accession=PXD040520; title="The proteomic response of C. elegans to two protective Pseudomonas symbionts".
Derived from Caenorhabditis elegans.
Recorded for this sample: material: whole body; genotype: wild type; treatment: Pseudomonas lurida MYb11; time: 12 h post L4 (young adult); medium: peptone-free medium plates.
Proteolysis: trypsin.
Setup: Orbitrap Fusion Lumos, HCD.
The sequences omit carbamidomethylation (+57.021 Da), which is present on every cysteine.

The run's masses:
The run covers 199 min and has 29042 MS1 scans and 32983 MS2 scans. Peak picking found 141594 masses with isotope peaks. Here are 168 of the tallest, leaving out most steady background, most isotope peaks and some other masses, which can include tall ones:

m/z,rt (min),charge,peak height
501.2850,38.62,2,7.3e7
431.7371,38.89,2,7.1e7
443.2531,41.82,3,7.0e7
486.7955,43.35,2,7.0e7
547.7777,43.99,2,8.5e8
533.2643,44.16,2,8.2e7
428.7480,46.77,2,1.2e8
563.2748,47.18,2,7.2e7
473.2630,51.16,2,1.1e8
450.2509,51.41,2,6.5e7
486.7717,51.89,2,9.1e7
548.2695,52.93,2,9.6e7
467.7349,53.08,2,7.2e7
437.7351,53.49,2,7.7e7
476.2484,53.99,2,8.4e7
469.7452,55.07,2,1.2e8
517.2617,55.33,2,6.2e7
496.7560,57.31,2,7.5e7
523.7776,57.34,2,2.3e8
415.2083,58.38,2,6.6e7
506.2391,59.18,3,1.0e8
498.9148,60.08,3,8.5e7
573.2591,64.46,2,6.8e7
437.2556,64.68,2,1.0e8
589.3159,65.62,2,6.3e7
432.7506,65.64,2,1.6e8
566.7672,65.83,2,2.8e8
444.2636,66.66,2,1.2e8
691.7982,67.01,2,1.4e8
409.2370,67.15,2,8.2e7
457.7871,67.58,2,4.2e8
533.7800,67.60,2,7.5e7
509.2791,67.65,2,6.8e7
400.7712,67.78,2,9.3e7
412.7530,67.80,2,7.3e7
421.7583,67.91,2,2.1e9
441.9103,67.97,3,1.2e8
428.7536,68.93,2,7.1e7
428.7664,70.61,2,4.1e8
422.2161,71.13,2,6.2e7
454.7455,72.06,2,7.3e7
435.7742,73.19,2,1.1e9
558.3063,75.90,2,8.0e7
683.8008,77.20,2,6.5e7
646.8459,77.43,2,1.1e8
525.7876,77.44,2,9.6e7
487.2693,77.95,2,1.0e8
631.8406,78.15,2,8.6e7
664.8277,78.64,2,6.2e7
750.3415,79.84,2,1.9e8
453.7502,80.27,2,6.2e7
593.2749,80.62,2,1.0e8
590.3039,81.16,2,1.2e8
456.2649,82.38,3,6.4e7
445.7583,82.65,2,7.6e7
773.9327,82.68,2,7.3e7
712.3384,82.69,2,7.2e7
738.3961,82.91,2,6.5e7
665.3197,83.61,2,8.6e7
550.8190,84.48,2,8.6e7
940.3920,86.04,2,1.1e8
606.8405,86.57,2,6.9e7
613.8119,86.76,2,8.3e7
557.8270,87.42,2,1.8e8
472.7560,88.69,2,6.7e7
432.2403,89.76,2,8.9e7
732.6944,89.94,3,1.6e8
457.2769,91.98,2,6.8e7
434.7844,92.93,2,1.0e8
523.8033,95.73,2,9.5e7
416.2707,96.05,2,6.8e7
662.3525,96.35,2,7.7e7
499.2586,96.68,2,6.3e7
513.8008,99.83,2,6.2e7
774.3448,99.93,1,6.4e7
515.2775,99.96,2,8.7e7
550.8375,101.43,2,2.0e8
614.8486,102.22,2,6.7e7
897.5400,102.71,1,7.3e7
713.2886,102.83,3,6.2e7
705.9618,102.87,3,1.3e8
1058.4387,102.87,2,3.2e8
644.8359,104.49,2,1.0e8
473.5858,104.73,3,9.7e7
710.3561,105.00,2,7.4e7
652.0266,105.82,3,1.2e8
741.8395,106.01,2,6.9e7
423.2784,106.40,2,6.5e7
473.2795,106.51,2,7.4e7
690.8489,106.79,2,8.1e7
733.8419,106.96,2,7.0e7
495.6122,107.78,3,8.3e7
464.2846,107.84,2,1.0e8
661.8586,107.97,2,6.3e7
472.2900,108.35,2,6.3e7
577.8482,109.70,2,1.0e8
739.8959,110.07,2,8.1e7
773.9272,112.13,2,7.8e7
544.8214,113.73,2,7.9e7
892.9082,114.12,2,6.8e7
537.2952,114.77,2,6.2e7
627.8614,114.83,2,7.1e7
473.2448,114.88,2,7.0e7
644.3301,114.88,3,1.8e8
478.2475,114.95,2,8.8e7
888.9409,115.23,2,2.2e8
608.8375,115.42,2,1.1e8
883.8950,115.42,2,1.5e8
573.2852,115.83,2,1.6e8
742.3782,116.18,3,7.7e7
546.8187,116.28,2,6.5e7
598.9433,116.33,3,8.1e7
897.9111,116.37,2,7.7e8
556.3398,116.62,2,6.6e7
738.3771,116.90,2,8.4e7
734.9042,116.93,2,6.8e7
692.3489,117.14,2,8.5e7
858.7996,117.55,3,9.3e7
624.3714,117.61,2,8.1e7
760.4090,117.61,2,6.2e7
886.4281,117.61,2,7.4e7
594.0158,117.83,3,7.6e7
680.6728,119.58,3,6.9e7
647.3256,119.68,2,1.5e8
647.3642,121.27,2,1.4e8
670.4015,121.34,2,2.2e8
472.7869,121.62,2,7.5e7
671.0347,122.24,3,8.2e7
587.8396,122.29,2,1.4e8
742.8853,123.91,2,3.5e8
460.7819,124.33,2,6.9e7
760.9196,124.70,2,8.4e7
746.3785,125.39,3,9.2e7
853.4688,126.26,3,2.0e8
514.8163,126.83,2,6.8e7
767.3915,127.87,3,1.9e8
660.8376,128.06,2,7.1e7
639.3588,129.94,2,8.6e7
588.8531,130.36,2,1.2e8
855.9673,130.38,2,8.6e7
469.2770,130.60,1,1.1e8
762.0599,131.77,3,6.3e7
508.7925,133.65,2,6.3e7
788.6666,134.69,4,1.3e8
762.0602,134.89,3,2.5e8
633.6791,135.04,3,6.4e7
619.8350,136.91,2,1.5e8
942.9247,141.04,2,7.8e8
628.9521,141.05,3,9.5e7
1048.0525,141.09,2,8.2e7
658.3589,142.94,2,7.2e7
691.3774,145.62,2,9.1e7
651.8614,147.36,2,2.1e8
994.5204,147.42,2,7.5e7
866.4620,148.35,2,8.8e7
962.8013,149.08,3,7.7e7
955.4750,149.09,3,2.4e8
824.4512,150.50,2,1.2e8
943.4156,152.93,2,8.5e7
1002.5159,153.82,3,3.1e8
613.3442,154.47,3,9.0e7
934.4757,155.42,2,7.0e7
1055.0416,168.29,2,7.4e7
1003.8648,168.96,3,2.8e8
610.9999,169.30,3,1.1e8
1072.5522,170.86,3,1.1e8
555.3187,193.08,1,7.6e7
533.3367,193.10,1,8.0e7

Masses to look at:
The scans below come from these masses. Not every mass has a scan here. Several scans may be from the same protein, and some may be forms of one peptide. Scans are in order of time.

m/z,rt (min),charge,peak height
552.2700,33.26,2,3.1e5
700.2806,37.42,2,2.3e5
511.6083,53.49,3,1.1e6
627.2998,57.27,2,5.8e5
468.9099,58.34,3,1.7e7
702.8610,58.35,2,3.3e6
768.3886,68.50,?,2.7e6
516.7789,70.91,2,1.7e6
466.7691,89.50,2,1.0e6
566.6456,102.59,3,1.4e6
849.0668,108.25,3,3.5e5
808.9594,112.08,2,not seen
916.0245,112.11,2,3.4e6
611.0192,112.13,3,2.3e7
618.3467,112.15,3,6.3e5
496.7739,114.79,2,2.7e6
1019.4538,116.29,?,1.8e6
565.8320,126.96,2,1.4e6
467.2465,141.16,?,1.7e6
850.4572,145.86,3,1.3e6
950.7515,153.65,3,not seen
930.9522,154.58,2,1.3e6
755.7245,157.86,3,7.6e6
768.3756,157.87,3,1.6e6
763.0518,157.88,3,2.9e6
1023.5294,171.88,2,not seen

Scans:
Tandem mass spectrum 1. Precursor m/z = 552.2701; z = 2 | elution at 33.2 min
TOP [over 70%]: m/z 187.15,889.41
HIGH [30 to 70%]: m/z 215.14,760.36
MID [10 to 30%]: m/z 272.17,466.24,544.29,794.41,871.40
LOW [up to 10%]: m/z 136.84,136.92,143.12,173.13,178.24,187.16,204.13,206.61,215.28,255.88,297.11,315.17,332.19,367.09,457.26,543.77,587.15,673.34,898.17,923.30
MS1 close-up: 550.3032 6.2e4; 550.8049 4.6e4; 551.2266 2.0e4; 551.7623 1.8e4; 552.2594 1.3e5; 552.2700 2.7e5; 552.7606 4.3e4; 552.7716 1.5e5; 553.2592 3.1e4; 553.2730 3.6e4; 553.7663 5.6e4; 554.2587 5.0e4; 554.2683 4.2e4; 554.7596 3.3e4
Fragment ions: 187.15 -> a2, 215.14 -> b2, 272.17 -> y2, 457.26 -> y4, 544.29 -> y5, 760.36 -> y7, 871.40 -> y8-H2O, 889.41 -> y8
Peptide call: TLESESANPR 99%
Source protein: Retinol dehydrogenase 7 (dhs-20, Q20012)

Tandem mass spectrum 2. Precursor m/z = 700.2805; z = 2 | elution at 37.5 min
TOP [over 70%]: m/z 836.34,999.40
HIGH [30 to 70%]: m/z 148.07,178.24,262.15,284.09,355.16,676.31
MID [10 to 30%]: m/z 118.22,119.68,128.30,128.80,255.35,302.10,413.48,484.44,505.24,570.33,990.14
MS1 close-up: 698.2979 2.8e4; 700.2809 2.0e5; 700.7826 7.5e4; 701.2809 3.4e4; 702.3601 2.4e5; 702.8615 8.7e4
Fragment ions: 262.15 -> y2, 284.09 -> b3-H2O, 302.10 -> b3, 505.24 -> y5, 676.31 -> y7, 836.34 -> y8, 999.40 -> y9
Peptide call: EGDVYCGNAGDSR 99%
Source protein: Probable protein phosphatase 2C T23F11.1 (ppm-2, P49596)

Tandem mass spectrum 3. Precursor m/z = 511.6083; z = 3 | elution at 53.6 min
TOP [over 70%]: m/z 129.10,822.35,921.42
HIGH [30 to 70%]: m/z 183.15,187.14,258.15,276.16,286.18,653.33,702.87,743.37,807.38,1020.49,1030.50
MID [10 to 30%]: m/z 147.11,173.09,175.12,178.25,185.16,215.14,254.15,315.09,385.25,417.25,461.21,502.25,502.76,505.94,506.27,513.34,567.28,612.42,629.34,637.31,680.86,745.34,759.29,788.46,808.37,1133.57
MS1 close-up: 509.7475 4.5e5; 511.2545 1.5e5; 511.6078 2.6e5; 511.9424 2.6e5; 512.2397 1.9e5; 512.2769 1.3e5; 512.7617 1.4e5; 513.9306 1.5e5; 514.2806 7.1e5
Fragment ions: 129.10 -> y1-H2O, 147.11 -> y1, 173.09 -> int. TA, 258.15 -> y2-H2O, 276.16 -> y2, 286.18 -> int. TAL, 385.25 -> int. VTAL, 461.21 -> y7²⁺, 505.94 -> p-NH3³⁺, 506.27 -> p-NH3³⁺ 13C, 513.34 -> b5, 612.42 -> b6, 629.34 -> b11²⁺, 653.33 -> y11²⁺, 702.87 -> y12²⁺, 822.35 -> y6, 921.42 -> y7, 1020.49 -> y8, 1133.57 -> y9
Peptide call: KVTALVVCDRDEK 99%
Source protein: Uterine Lumin Expressed/locailized (ule-3, Q18947)

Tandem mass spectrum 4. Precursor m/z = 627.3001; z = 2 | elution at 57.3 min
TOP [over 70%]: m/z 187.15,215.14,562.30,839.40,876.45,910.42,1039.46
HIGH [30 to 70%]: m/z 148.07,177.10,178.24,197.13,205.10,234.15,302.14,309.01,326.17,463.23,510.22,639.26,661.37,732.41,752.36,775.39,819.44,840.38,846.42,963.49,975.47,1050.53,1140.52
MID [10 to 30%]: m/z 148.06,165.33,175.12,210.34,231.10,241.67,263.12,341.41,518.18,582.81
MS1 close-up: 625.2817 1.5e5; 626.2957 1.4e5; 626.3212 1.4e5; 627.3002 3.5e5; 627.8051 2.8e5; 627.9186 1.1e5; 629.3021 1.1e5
Fragment ions: 187.15 -> a2, 197.13 -> b2-H2O, 215.14 -> b2, 234.15 -> y2, 302.14 -> int. TEA, 326.17 -> b3-H2O, 510.22 -> y4, 639.26 -> y5, 752.36 -> y6, 775.39 -> y7-CH4SO, 839.40 -> y7, 846.42 -> y8-CH4SO, 910.42 -> y8, 975.47 -> y9-CH4SO, 1039.46 -> y9, 1140.52 -> y10
Peptide call: LTEASLEEM[+15.9949]SK 99%
Source protein: Nucleolar GTP-binding protein 2 (ngp-1, Q9XXN4)

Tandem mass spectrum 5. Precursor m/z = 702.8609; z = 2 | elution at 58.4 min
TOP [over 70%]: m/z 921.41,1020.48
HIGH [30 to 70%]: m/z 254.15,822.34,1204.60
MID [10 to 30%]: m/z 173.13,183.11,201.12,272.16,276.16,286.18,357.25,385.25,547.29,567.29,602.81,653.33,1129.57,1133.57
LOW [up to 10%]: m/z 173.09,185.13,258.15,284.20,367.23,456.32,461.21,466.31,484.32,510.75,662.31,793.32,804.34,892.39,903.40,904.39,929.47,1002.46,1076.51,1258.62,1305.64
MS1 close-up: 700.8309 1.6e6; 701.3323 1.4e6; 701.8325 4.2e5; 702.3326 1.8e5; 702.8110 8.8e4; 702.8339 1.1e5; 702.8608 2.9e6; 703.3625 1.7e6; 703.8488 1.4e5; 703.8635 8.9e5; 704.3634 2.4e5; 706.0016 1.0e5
Relative to scan 3, the neutral mass is about 128.10 Da lighter. Shared peaks include that scan's y2, y6, y7, y7²⁺, y8, y9 and y11²⁺. Moved by the same mass: scan 3's b5 to 385.25 (b4 here), b6 to 484.32 (b5 here).
Fragment ions: 173.09 -> int. TA, 173.13 -> a2, 183.11 -> b2-H2O, 185.13 -> int. AL, 201.12 -> b2, 254.15 -> b3-H2O, 258.15 -> y2-H2O, 272.16 -> b3, 276.16 -> y2, 284.20 -> int. ALV, 286.18 -> int. TAL, 357.25 -> a4, 367.23 -> b4-H2O, 385.25 -> b4, 456.32 -> a5, 461.21 -> y7²⁺, 466.31 -> b5-H2O, 484.32 -> b5, 510.75 -> y8²⁺, 547.29 -> y4, 567.29 -> y9²⁺, 602.81 -> y10²⁺, 653.33 -> y11²⁺, 662.31 -> y5, 804.34 -> y6-H2O, 822.34 -> y6, 903.40 -> y7-H2O, 904.39 -> y7-NH3, 921.41 -> y7, 1020.48 -> y8, 1129.57 -> b10, 1133.57 -> y9, 1204.60 -> y10, 1258.62 -> b11, 1305.64 -> y11
Peptide call: VTALVVCDRDEK 99%
Source protein: Uterine Lumin Expressed/locailized (ule-3, Q18947)

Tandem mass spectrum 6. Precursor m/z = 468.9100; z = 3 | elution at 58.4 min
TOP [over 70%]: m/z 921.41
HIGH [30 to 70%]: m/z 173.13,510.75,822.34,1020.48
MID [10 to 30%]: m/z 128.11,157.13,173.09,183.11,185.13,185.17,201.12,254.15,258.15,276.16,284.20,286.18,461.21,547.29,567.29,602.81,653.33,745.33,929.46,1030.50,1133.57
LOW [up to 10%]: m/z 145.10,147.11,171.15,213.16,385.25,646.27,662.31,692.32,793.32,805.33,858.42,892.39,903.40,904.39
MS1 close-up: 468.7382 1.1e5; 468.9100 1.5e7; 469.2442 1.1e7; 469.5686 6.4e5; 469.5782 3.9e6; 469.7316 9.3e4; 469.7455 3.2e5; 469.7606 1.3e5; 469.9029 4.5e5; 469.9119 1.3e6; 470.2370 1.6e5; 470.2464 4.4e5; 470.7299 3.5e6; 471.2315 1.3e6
The same neutral mass as scan 5, at another charge and at about the same time. Recurring here: that scan's y7, y7²⁺, y8, y8²⁺, y9, y9²⁺, y10²⁺ and y11²⁺.
Fragment ions: 145.10 -> int. TA-CO, 147.11 -> y1, 157.13 -> int. AL-CO, 173.09 -> int. TA, 173.13 -> a2, 183.11 -> b2-H2O, 185.13 -> int. AL, 185.17 -> int. LV-CO, 201.12 -> b2, 213.16 -> int. LV, 254.15 -> b3-H2O, 258.15 -> y2-H2O, 276.16 -> y2, 284.20 -> int. ALV, 286.18 -> int. TAL, 385.25 -> b4, 461.21 -> y7²⁺, 510.75 -> y8²⁺, 547.29 -> y4, 567.29 -> y9²⁺, 602.81 -> y10²⁺, 653.33 -> y11²⁺, 662.31 -> y5, 805.33 -> y6-NH3, 822.34 -> y6, 903.40 -> y7-H2O, 904.39 -> y7-NH3, 921.41 -> y7, 1020.48 -> y8, 1133.57 -> y9
Peptide call: VTALVVCDRDEK 99%
Source protein: Uterine Lumin Expressed/locailized (ule-3, Q18947)

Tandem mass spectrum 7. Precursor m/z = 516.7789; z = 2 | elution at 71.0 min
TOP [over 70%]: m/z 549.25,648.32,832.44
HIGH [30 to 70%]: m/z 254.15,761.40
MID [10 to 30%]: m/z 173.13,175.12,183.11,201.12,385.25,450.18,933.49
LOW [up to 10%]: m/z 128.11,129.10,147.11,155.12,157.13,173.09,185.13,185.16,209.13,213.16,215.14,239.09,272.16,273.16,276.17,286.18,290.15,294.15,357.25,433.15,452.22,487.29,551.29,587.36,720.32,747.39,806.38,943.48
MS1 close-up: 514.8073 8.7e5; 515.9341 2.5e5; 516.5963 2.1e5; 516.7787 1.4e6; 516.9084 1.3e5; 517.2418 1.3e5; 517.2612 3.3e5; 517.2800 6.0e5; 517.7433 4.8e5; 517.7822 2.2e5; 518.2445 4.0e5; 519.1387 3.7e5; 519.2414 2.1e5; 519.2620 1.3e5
Against scan 5, this peptide measures about 372.16 Da lighter. The peaks in common include that scan's b2, b3 and b4. Shifted by that mass: that scan's y4 to 175.12 (y1 here), y5 to 290.15 (y2 here), y6 to 450.18 (y3 here), y7 to 549.25 (y4 here), y8 to 648.32 (y5 here).
Fragment ions: 157.13 -> int. AL-CO, 173.09 -> int. TA, 173.13 -> a2, 175.12 -> y1, 183.11 -> b2-H2O, 185.13 -> int. AL, 185.16 -> int. LV-CO, 201.12 -> b2, 213.16 -> int. LV, 254.15 -> b3-H2O, 272.16 -> b3, 286.18 -> int. TAL, 290.15 -> y2, 357.25 -> a4, 385.25 -> b4, 433.15 -> y3-NH3, 450.18 -> y3, 549.25 -> y4, 648.32 -> y5, 761.40 -> y6, 832.44 -> y7, 933.49 -> y8
Peptide call: VTALVVCDR 99%
Source protein: Uterine Lumin Expressed/locailized (ule-3, Q18947)

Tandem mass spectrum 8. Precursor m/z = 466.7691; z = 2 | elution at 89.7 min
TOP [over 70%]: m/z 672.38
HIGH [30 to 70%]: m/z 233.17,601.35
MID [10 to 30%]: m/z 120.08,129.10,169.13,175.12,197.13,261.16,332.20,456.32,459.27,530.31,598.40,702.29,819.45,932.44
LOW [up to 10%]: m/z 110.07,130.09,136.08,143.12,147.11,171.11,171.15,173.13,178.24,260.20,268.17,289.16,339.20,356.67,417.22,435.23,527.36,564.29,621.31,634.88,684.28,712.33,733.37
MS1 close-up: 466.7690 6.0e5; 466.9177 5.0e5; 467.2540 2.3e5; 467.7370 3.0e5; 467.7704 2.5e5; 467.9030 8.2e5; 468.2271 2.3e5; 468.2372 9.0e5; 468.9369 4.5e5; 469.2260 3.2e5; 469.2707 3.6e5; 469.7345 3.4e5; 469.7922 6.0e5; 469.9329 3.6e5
Fragment ions: 120.08 -> Imm-F, 143.12 -> int. GL-CO, 171.11 -> int. GL, 175.12 -> y1, 233.17 -> a2, 261.16 -> b2, 289.16 -> y3, 332.20 -> b3, 459.27 -> y5, 530.31 -> y6, 601.35 -> y7, 672.38 -> y8, 819.45 -> y9
Peptide call: LFAAAGLGGR 99%
Source protein: AMPK1_CBM domain-containing protein (CELE_F46H5.7, H2L049)

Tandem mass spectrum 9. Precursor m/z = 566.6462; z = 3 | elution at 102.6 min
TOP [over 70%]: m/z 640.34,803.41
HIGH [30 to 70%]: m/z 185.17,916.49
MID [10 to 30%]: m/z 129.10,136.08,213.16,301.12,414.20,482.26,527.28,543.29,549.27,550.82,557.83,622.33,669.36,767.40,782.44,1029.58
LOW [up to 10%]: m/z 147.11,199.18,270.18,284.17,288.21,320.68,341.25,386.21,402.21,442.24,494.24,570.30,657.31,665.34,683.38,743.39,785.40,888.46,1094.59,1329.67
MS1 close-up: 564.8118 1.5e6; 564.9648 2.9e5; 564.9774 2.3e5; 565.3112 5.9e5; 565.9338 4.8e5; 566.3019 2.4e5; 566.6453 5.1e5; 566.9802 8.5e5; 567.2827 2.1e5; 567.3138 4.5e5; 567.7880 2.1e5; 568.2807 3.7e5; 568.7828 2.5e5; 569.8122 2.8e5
Fragment ions: 129.10 -> y1-H2O, 136.08 -> Imm-Y, 147.11 -> y1, 185.17 -> a2, 213.16 -> b2, 270.18 -> b3, 284.17 -> y2, 301.12 -> int. N[+0.9840]GQ, 320.68 -> y6²⁺, 402.21 -> y7²⁺, 414.20 -> int. N[+0.9840]GQL, 442.24 -> y4, 494.24 -> int. PTTGH, 543.29 -> y5, 622.33 -> y6-H2O, 640.34 -> y6, 669.36 -> b7, 743.39 -> y14²⁺, 782.44 -> b8, 785.40 -> y7-H2O, 803.41 -> y7, 916.49 -> y8, 1029.58 -> y9
Peptide call: IVGVN[+0.9840]GQLIYPTTGHK 95%
Source protein: Na(+)/H(+) exchange regulatory cofactor-like protein nrfl-1 (nrfl-1, G5EDM4)

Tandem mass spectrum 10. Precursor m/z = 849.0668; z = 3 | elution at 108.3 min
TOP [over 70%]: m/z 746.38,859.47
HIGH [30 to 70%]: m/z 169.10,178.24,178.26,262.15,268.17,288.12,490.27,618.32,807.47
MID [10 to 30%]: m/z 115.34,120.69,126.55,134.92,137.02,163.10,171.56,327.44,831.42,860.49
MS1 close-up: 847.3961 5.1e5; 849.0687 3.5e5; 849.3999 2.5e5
Fragment ions: 169.10 -> b2, 262.15 -> y2, 268.17 -> b3, 490.27 -> y4, 618.32 -> y5, 746.38 -> y6, 859.47 -> y7
Peptide call: PAVFTGVNNEDGDQNQIQQDISR 90%
Source protein: Probable protein phosphatase 2C T23F11.1 (ppm-2, P49596)

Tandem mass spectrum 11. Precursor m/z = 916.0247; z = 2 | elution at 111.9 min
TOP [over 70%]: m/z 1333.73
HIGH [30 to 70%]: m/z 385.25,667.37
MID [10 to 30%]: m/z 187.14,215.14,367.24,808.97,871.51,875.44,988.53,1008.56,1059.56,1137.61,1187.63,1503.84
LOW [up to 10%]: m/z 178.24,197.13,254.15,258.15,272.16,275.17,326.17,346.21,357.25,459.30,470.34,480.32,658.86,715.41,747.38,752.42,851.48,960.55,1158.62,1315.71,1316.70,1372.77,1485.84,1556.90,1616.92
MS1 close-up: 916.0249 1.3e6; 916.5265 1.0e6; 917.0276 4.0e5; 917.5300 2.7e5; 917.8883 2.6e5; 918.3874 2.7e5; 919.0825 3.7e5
Fragment ions: 187.14 -> a2, 197.13 -> b2-H2O, 215.14 -> b2, 258.15 -> y2-NH3, 275.17 -> y2, 326.17 -> int. PVE, 346.21 -> y3, 357.25 -> a4, 367.24 -> b4-H2O, 385.25 -> b4, 459.30 -> y4, 480.32 -> b5-H2O, 658.86 -> y12-NH3²⁺, 667.37 -> y12²⁺, 715.41 -> y6, 752.42 -> y14²⁺, 808.97 -> y15²⁺, 871.51 -> y8, 960.55 -> b9, 1008.56 -> y9, 1137.61 -> y10, 1315.71 -> y12-H2O, 1316.70 -> y12-NH3, 1333.73 -> y12, 1372.77 -> b13, 1485.84 -> b14, 1503.84 -> y14, 1556.90 -> b15, 1616.92 -> y15
Peptide call: TIIGLPVEHGVQQLAQK 99%
Source protein: Uterine Lumin Expressed/locailized (ule-3, Q18947)

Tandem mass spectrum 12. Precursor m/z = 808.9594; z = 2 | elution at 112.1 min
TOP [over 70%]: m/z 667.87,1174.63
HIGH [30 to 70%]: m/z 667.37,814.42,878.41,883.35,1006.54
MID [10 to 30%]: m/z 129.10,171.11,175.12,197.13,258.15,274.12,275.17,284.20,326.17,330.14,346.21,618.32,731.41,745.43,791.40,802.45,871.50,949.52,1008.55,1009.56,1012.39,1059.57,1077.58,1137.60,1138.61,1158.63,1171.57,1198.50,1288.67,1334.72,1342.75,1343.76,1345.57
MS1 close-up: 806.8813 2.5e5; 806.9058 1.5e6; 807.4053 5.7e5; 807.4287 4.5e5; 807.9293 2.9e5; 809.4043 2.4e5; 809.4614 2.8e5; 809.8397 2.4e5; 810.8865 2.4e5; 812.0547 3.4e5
Against scan 11, this peptide measures about 214.13 Da lighter. Recurring here: scan 11's y2, y3, y8, y9, y10 and y12²⁺. Moved by the same mass: that scan's b4 to 171.11 (b2 here), b13 to 1158.63 (b11 here), b15 to 1342.75 (b13 here).
Fragment ions: 129.10 -> y1-H2O, 171.11 -> b2, 258.15 -> y2-NH3, 275.17 -> y2, 284.20 -> b3, 326.17 -> int. PVE, 346.21 -> y3, 667.37 -> y12²⁺, 667.87 -> y12²⁺ 13C, 871.50 -> y8, 1008.55 -> y9, 1009.56 -> y9 13C, 1137.60 -> y10, 1138.61 -> y10 13C, 1158.63 -> b11, 1342.75 -> b13, 1343.76 -> b13 13C
Peptide call: IGLPVEHGVQQLAQK 99%
Source protein: Uterine Lumin Expressed/locailized (ule-3, Q18947)

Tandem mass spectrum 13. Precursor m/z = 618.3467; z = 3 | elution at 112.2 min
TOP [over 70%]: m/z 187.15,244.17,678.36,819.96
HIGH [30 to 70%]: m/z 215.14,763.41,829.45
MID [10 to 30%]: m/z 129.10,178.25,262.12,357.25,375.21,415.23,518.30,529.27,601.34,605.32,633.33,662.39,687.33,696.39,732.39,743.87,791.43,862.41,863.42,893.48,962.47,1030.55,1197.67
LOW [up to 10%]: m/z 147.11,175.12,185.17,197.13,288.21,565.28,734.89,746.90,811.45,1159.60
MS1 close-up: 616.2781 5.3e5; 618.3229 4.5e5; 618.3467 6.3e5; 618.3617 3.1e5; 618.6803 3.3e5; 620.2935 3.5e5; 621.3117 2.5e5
Fragment ions: no assignments
Peptide call: unidentified

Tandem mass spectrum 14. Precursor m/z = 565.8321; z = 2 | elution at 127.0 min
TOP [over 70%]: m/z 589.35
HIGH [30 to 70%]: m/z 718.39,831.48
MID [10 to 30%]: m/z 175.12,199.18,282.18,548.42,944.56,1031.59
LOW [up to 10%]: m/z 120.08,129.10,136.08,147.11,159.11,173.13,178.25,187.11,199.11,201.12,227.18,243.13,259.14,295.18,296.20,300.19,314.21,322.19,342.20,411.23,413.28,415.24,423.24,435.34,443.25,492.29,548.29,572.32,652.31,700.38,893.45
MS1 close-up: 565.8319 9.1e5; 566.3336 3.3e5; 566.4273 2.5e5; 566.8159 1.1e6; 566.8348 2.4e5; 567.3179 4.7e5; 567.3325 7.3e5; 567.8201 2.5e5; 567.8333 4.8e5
Fragment ions: 120.08 -> Imm-F, 159.11 -> a2, 173.13 -> int. SI-CO, 175.12 -> y1, 187.11 -> b2, 199.18 -> int. IL-CO, 201.12 -> int. SI, 227.18 -> int. IL, 243.13 -> int. LE, 282.18 -> b3-H2O, 295.18 -> y5²⁺, 296.20 -> int. SIL-H2O, 300.19 -> b3, 314.21 -> int. SIL, 322.19 -> y2, 413.28 -> b4, 443.25 -> int. SILE, 492.29 -> y4, 572.32 -> y5-NH3, 589.35 -> y5, 700.38 -> y6-H2O, 718.39 -> y6, 831.48 -> y7, 944.56 -> y8, 1031.59 -> y9
Peptide call: VSILEPGIFR 99%
Source protein: Retinol dehydrogenase 7 (dhs-20, Q20012)

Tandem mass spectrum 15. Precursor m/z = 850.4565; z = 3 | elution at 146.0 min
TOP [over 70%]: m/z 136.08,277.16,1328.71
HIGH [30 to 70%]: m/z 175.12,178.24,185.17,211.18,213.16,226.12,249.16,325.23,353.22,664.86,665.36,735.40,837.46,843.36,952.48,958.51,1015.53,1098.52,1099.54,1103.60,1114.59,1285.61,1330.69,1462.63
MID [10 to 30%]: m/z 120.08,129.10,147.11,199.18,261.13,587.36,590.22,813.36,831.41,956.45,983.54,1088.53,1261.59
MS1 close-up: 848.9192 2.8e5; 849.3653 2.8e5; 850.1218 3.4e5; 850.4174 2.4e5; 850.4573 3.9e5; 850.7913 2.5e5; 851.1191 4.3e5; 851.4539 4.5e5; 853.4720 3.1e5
Fragment ions: 129.10 -> y1-H2O, 136.08 -> Imm-Y, 147.11 -> y1, 249.16 -> a2, 277.16 -> b2, 353.22 -> int. PGVV, 664.86 -> y12²⁺, 665.36 -> y12²⁺ 13C, 958.51 -> b9, 1103.60 -> y10, 1328.71 -> y12
Peptide call: IYLIDSPGVVYPQGDSETQIILK isolated at M+1 60%; alternatively something unlisted 40%
Source protein: Nucleolar GTP-binding protein 2 (ngp-1, Q9XXN4), if the peptide is right

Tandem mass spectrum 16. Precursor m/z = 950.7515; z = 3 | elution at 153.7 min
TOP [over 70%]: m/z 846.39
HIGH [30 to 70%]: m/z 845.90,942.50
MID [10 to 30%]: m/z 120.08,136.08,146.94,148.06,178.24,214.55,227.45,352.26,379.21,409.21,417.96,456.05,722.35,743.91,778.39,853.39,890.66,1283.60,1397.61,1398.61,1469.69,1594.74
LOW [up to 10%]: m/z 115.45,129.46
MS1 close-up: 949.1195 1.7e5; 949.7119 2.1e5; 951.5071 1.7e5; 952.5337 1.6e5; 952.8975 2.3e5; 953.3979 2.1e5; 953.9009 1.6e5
Fragment ions: 120.08 -> Imm-F, 136.08 -> Imm-Y, 379.21 -> y3, 409.21 -> int. PPVD, 722.35 -> y6, 845.90 -> y15²⁺, 846.39 -> y15²⁺ 13C, 853.39 -> y7, 1397.61 -> y12, 1398.61 -> y12 13C
Peptide call: ESSTAYDAYATPPVDSNDLMDEVFGR 60%; alternatively something unlisted 40%
Source protein: Na(+)/H(+) exchange regulatory cofactor-like protein nrfl-1 (nrfl-1, G5EDM4), if the peptide is right

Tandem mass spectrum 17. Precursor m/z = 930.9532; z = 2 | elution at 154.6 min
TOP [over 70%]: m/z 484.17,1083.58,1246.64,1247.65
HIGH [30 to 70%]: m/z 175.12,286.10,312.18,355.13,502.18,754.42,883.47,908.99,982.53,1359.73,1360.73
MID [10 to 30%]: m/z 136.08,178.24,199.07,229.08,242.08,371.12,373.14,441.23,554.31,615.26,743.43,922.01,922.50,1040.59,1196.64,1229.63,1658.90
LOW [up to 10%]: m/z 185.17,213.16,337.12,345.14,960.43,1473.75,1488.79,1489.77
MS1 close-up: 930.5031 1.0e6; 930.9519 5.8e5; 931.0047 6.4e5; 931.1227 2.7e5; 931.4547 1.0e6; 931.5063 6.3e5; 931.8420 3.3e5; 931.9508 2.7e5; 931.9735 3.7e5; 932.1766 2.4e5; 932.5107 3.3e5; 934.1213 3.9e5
Fragment ions: 136.08 -> Imm-Y, 175.12 -> y1, 229.08 -> b2, 286.10 -> b3, 312.18 -> y2, 345.14 -> a4, 355.13 -> b4-H2O, 373.14 -> b4, 441.23 -> y3, 484.17 -> b5-H2O, 502.18 -> b5, 554.31 -> y4, 615.26 -> b6, 754.42 -> y6, 883.47 -> y7, 960.43 -> b9-H2O, 982.53 -> y8, 1083.58 -> y9, 1229.63 -> y10-NH3, 1246.64 -> y10, 1247.65 -> y10 13C, 1359.73 -> y11, 1360.73 -> y11 13C, 1488.79 -> y12
Peptide call: [+42.0106]-ADGSELYTVESILEHR 99%
Source protein: Chromo domain-containing protein cec-1 (cec-1, P34618)

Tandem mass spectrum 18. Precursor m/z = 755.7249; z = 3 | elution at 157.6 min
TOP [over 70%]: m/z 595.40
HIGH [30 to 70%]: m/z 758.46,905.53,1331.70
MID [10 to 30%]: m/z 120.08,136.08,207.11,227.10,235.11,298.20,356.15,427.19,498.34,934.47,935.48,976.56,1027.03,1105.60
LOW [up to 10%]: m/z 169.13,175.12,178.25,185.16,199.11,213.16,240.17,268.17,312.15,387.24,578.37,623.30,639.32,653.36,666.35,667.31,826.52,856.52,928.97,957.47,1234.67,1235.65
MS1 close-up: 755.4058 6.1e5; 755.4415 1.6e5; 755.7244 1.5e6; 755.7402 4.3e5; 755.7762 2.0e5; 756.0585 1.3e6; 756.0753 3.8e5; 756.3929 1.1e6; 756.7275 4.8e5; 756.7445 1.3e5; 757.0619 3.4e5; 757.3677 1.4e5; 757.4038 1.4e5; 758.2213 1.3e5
Fragment ions: 120.08 -> Imm-F, 136.08 -> Imm-Y, 175.12 -> y1, 199.11 -> int. PE-CO, 207.11 -> a2, 227.10 -> int. PE, 235.11 -> b2, 268.17 -> int. PGI, 298.20 -> y5²⁺, 356.15 -> int. PEE, 427.19 -> int. PEEA, 498.34 -> y4, 578.37 -> y5-NH3, 595.40 -> y5, 623.30 -> int. PGIPEE, 639.32 -> a6, 666.35 -> y11²⁺, 667.31 -> b6, 758.46 -> y6, 905.53 -> y7, 928.97 -> y16-H2O²⁺, 934.47 -> b9, 935.48 -> b9 13C, 976.56 -> y8, 1105.60 -> y9, 1234.67 -> y10, 1331.70 -> y11
Peptide call: AYVGEFPGIPEEAFYPPIIR 99%
Source protein: Uterine Lumin Expressed/locailized (ule-3, Q18947)

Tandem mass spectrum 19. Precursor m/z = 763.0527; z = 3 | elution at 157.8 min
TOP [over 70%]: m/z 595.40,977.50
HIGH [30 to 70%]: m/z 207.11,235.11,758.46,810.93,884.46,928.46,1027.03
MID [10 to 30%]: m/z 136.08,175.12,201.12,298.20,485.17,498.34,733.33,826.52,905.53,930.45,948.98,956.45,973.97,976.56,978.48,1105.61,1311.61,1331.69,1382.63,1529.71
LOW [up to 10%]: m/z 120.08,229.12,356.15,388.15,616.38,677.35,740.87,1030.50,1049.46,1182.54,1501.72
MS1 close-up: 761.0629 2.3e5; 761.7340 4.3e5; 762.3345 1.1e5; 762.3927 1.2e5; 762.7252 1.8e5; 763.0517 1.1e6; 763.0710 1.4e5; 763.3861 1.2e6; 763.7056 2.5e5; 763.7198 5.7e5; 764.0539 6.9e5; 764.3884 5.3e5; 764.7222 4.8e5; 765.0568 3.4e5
Compared with scan 18, the neutral mass is about 21.98 Da heavier. Recurring here: scan 18's y1, y4, y5, y5²⁺, y6, y7, y8 and y9. Moved by the same mass, divided by the ion's charge: scan 18's y11²⁺ to 677.35.
Fragment ions: 120.08 -> Imm-F, 136.08 -> Imm-Y, 175.12 -> y1, 207.11 -> a2, 235.11 -> b2, 298.20 -> y5²⁺, 498.34 -> y4, 595.40 -> y5, 677.35 -> y11²⁺, 758.46 -> y6, 810.93 -> y14²⁺, 884.46 -> y15²⁺, 905.53 -> y7, 948.98 -> y16²⁺, 976.56 -> y8, 977.50 -> y17²⁺, 1027.03 -> y18²⁺, 1105.61 -> y9, 1182.54 -> b11, 1382.63 -> b13, 1529.71 -> b14
Peptide call: AYVGEFPGIPEEAFYPPIIR plus a sodium ion in place of a proton (+21.982 Da), site not determined 90%
Source protein: Uterine Lumin Expressed/locailized (ule-3, Q18947)

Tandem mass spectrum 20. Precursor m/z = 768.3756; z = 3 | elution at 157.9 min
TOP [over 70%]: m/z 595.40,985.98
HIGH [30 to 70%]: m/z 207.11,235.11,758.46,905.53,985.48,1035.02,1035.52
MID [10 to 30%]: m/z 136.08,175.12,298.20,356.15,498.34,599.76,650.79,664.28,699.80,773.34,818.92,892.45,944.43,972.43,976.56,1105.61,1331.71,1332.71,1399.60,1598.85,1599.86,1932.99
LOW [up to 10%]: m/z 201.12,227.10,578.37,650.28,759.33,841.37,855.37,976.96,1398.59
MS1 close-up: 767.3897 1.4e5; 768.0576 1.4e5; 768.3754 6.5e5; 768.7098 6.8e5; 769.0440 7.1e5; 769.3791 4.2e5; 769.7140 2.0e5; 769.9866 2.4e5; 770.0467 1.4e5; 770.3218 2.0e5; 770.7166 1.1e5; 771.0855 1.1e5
Relative to scan 18, the neutral mass is about 37.95 Da heavier. The peaks in common include scan 18's y4, y5, y5²⁺, y6, y7, y8, y9 and y11. Moved by the same mass: scan 18's b9 to 972.43.
Fragment ions: 136.08 -> Imm-Y, 175.12 -> y1, 207.11 -> a2, 227.10 -> int. PE, 235.11 -> b2, 298.20 -> y5²⁺, 356.15 -> int. PEE, 498.34 -> y4, 578.37 -> y5-NH3, 595.40 -> y5, 758.46 -> y6, 905.53 -> y7, 944.43 -> a9, 972.43 -> b9, 976.56 -> y8, 976.96 -> y17-NH3²⁺, 985.48 -> y17²⁺, 985.98 -> y17²⁺ 13C, 1035.02 -> y18²⁺, 1035.52 -> y18²⁺ 13C, 1105.61 -> y9, 1331.71 -> y11, 1332.71 -> y11 13C, 1398.59 -> b13, 1399.60 -> b13 13C, 1598.85 -> y14, 1599.86 -> y14 13C
Peptide call: AYVGEFPGIPEEAFYPPIIR and a potassium ion in place of a proton (+37.956 Da), position not fixed by the fragments 90%
Source protein: Uterine Lumin Expressed/locailized (ule-3, Q18947)

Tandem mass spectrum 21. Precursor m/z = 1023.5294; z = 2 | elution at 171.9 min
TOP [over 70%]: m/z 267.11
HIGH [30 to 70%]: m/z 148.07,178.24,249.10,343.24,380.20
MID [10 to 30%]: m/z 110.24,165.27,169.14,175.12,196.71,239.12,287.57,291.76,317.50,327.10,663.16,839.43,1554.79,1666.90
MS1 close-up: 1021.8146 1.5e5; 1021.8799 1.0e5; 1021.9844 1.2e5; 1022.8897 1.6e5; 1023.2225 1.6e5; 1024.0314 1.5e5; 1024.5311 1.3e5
Fragment ions: 239.12 -> a2, 249.10 -> b2-H2O, 267.11 -> b2, 343.24 -> y3, 380.20 -> b3, 839.43 -> y7
Peptide call: [+42.0106]-SHIISDVVNTVSDFFPVK 60%; alternatively something unlisted 40%
Source protein: Transmembrane protein 256 homolog (CELE_Y106G6H.8, Q9U2Z9), if the peptide is right

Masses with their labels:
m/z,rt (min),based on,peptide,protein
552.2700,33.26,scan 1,TLESESANPR,dhs-20
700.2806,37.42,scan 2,EGDVYCGNAGDSR,ppm-2
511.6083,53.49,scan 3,KVTALVVCDRDEK,ule-3
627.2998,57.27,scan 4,LTEASLEEM[+15.9949]SK,ngp-1
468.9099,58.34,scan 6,VTALVVCDRDEK,ule-3
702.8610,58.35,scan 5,VTALVVCDRDEK,ule-3
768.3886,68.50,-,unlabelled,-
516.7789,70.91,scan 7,VTALVVCDR,ule-3
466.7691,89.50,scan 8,LFAAAGLGGR,AMPK1_CBM domain-containing protein (H2L049)
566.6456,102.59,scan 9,IVGVN[+0.9840]GQLIYPTTGHK,nrfl-1
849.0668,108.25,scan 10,PAVFTGVNNEDGDQNQIQQDISR,ppm-2
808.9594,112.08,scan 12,IGLPVEHGVQQLAQK,ule-3
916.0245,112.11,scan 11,TIIGLPVEHGVQQLAQK,ule-3
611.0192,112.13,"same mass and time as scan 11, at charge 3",TIIGLPVEHGVQQLAQK,ule-3
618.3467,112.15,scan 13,unlabelled,-
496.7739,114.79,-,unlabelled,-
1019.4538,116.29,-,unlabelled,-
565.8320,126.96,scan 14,VSILEPGIFR,dhs-20
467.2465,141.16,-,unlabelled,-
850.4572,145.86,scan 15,IYLIDSPGVVYPQGDSETQIILK isolated at M+1 (uncertain),"ngp-1, if the peptide is right"
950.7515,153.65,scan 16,ESSTAYDAYATPPVDSNDLMDEVFGR (uncertain),"nrfl-1, if the peptide is right"
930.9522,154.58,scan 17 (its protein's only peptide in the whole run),[+42.0106]-ADGSELYTVESILEHR,cec-1 (rests on one peptide)
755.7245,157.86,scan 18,AYVGEFPGIPEEAFYPPIIR,ule-3
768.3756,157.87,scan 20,"AYVGEFPGIPEEAFYPPIIR, carrying a potassium ion in place of a proton (+37.956 Da) at an undetermined site",ule-3
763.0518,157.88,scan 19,AYVGEFPGIPEEAFYPPIIR with a sodium ion in place of a proton (+21.982 Da); the site is not settled,ule-3
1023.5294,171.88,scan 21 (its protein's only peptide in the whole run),[+42.0106]-SHIISDVVNTVSDFFPVK (uncertain),"Transmembrane protein 256 homolog (Q9U2Z9), if the peptide is right (rests on one peptide)"

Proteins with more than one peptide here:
- Scans 1 and 14: 2 peptides of Retinol dehydrogenase 7 (dhs-20, Q20012). These scans cover residues 80-89 and 215-224 of its 342 residues.
- Scans 2 and 10: 2 peptides of Probable protein phosphatase 2C T23F11.1 (ppm-2, P49596). These scans cover residues 126-138 and 302-324 of its 356 residues.
- Scans 3, 5, 6, 7, 11, 12, 18, 19 and 20: 6 peptides of Uterine Lumin Expressed/locailized (ule-3, Q18947). These scans cover residues 66-85, 92-104 and 175-191 of its 317 residues.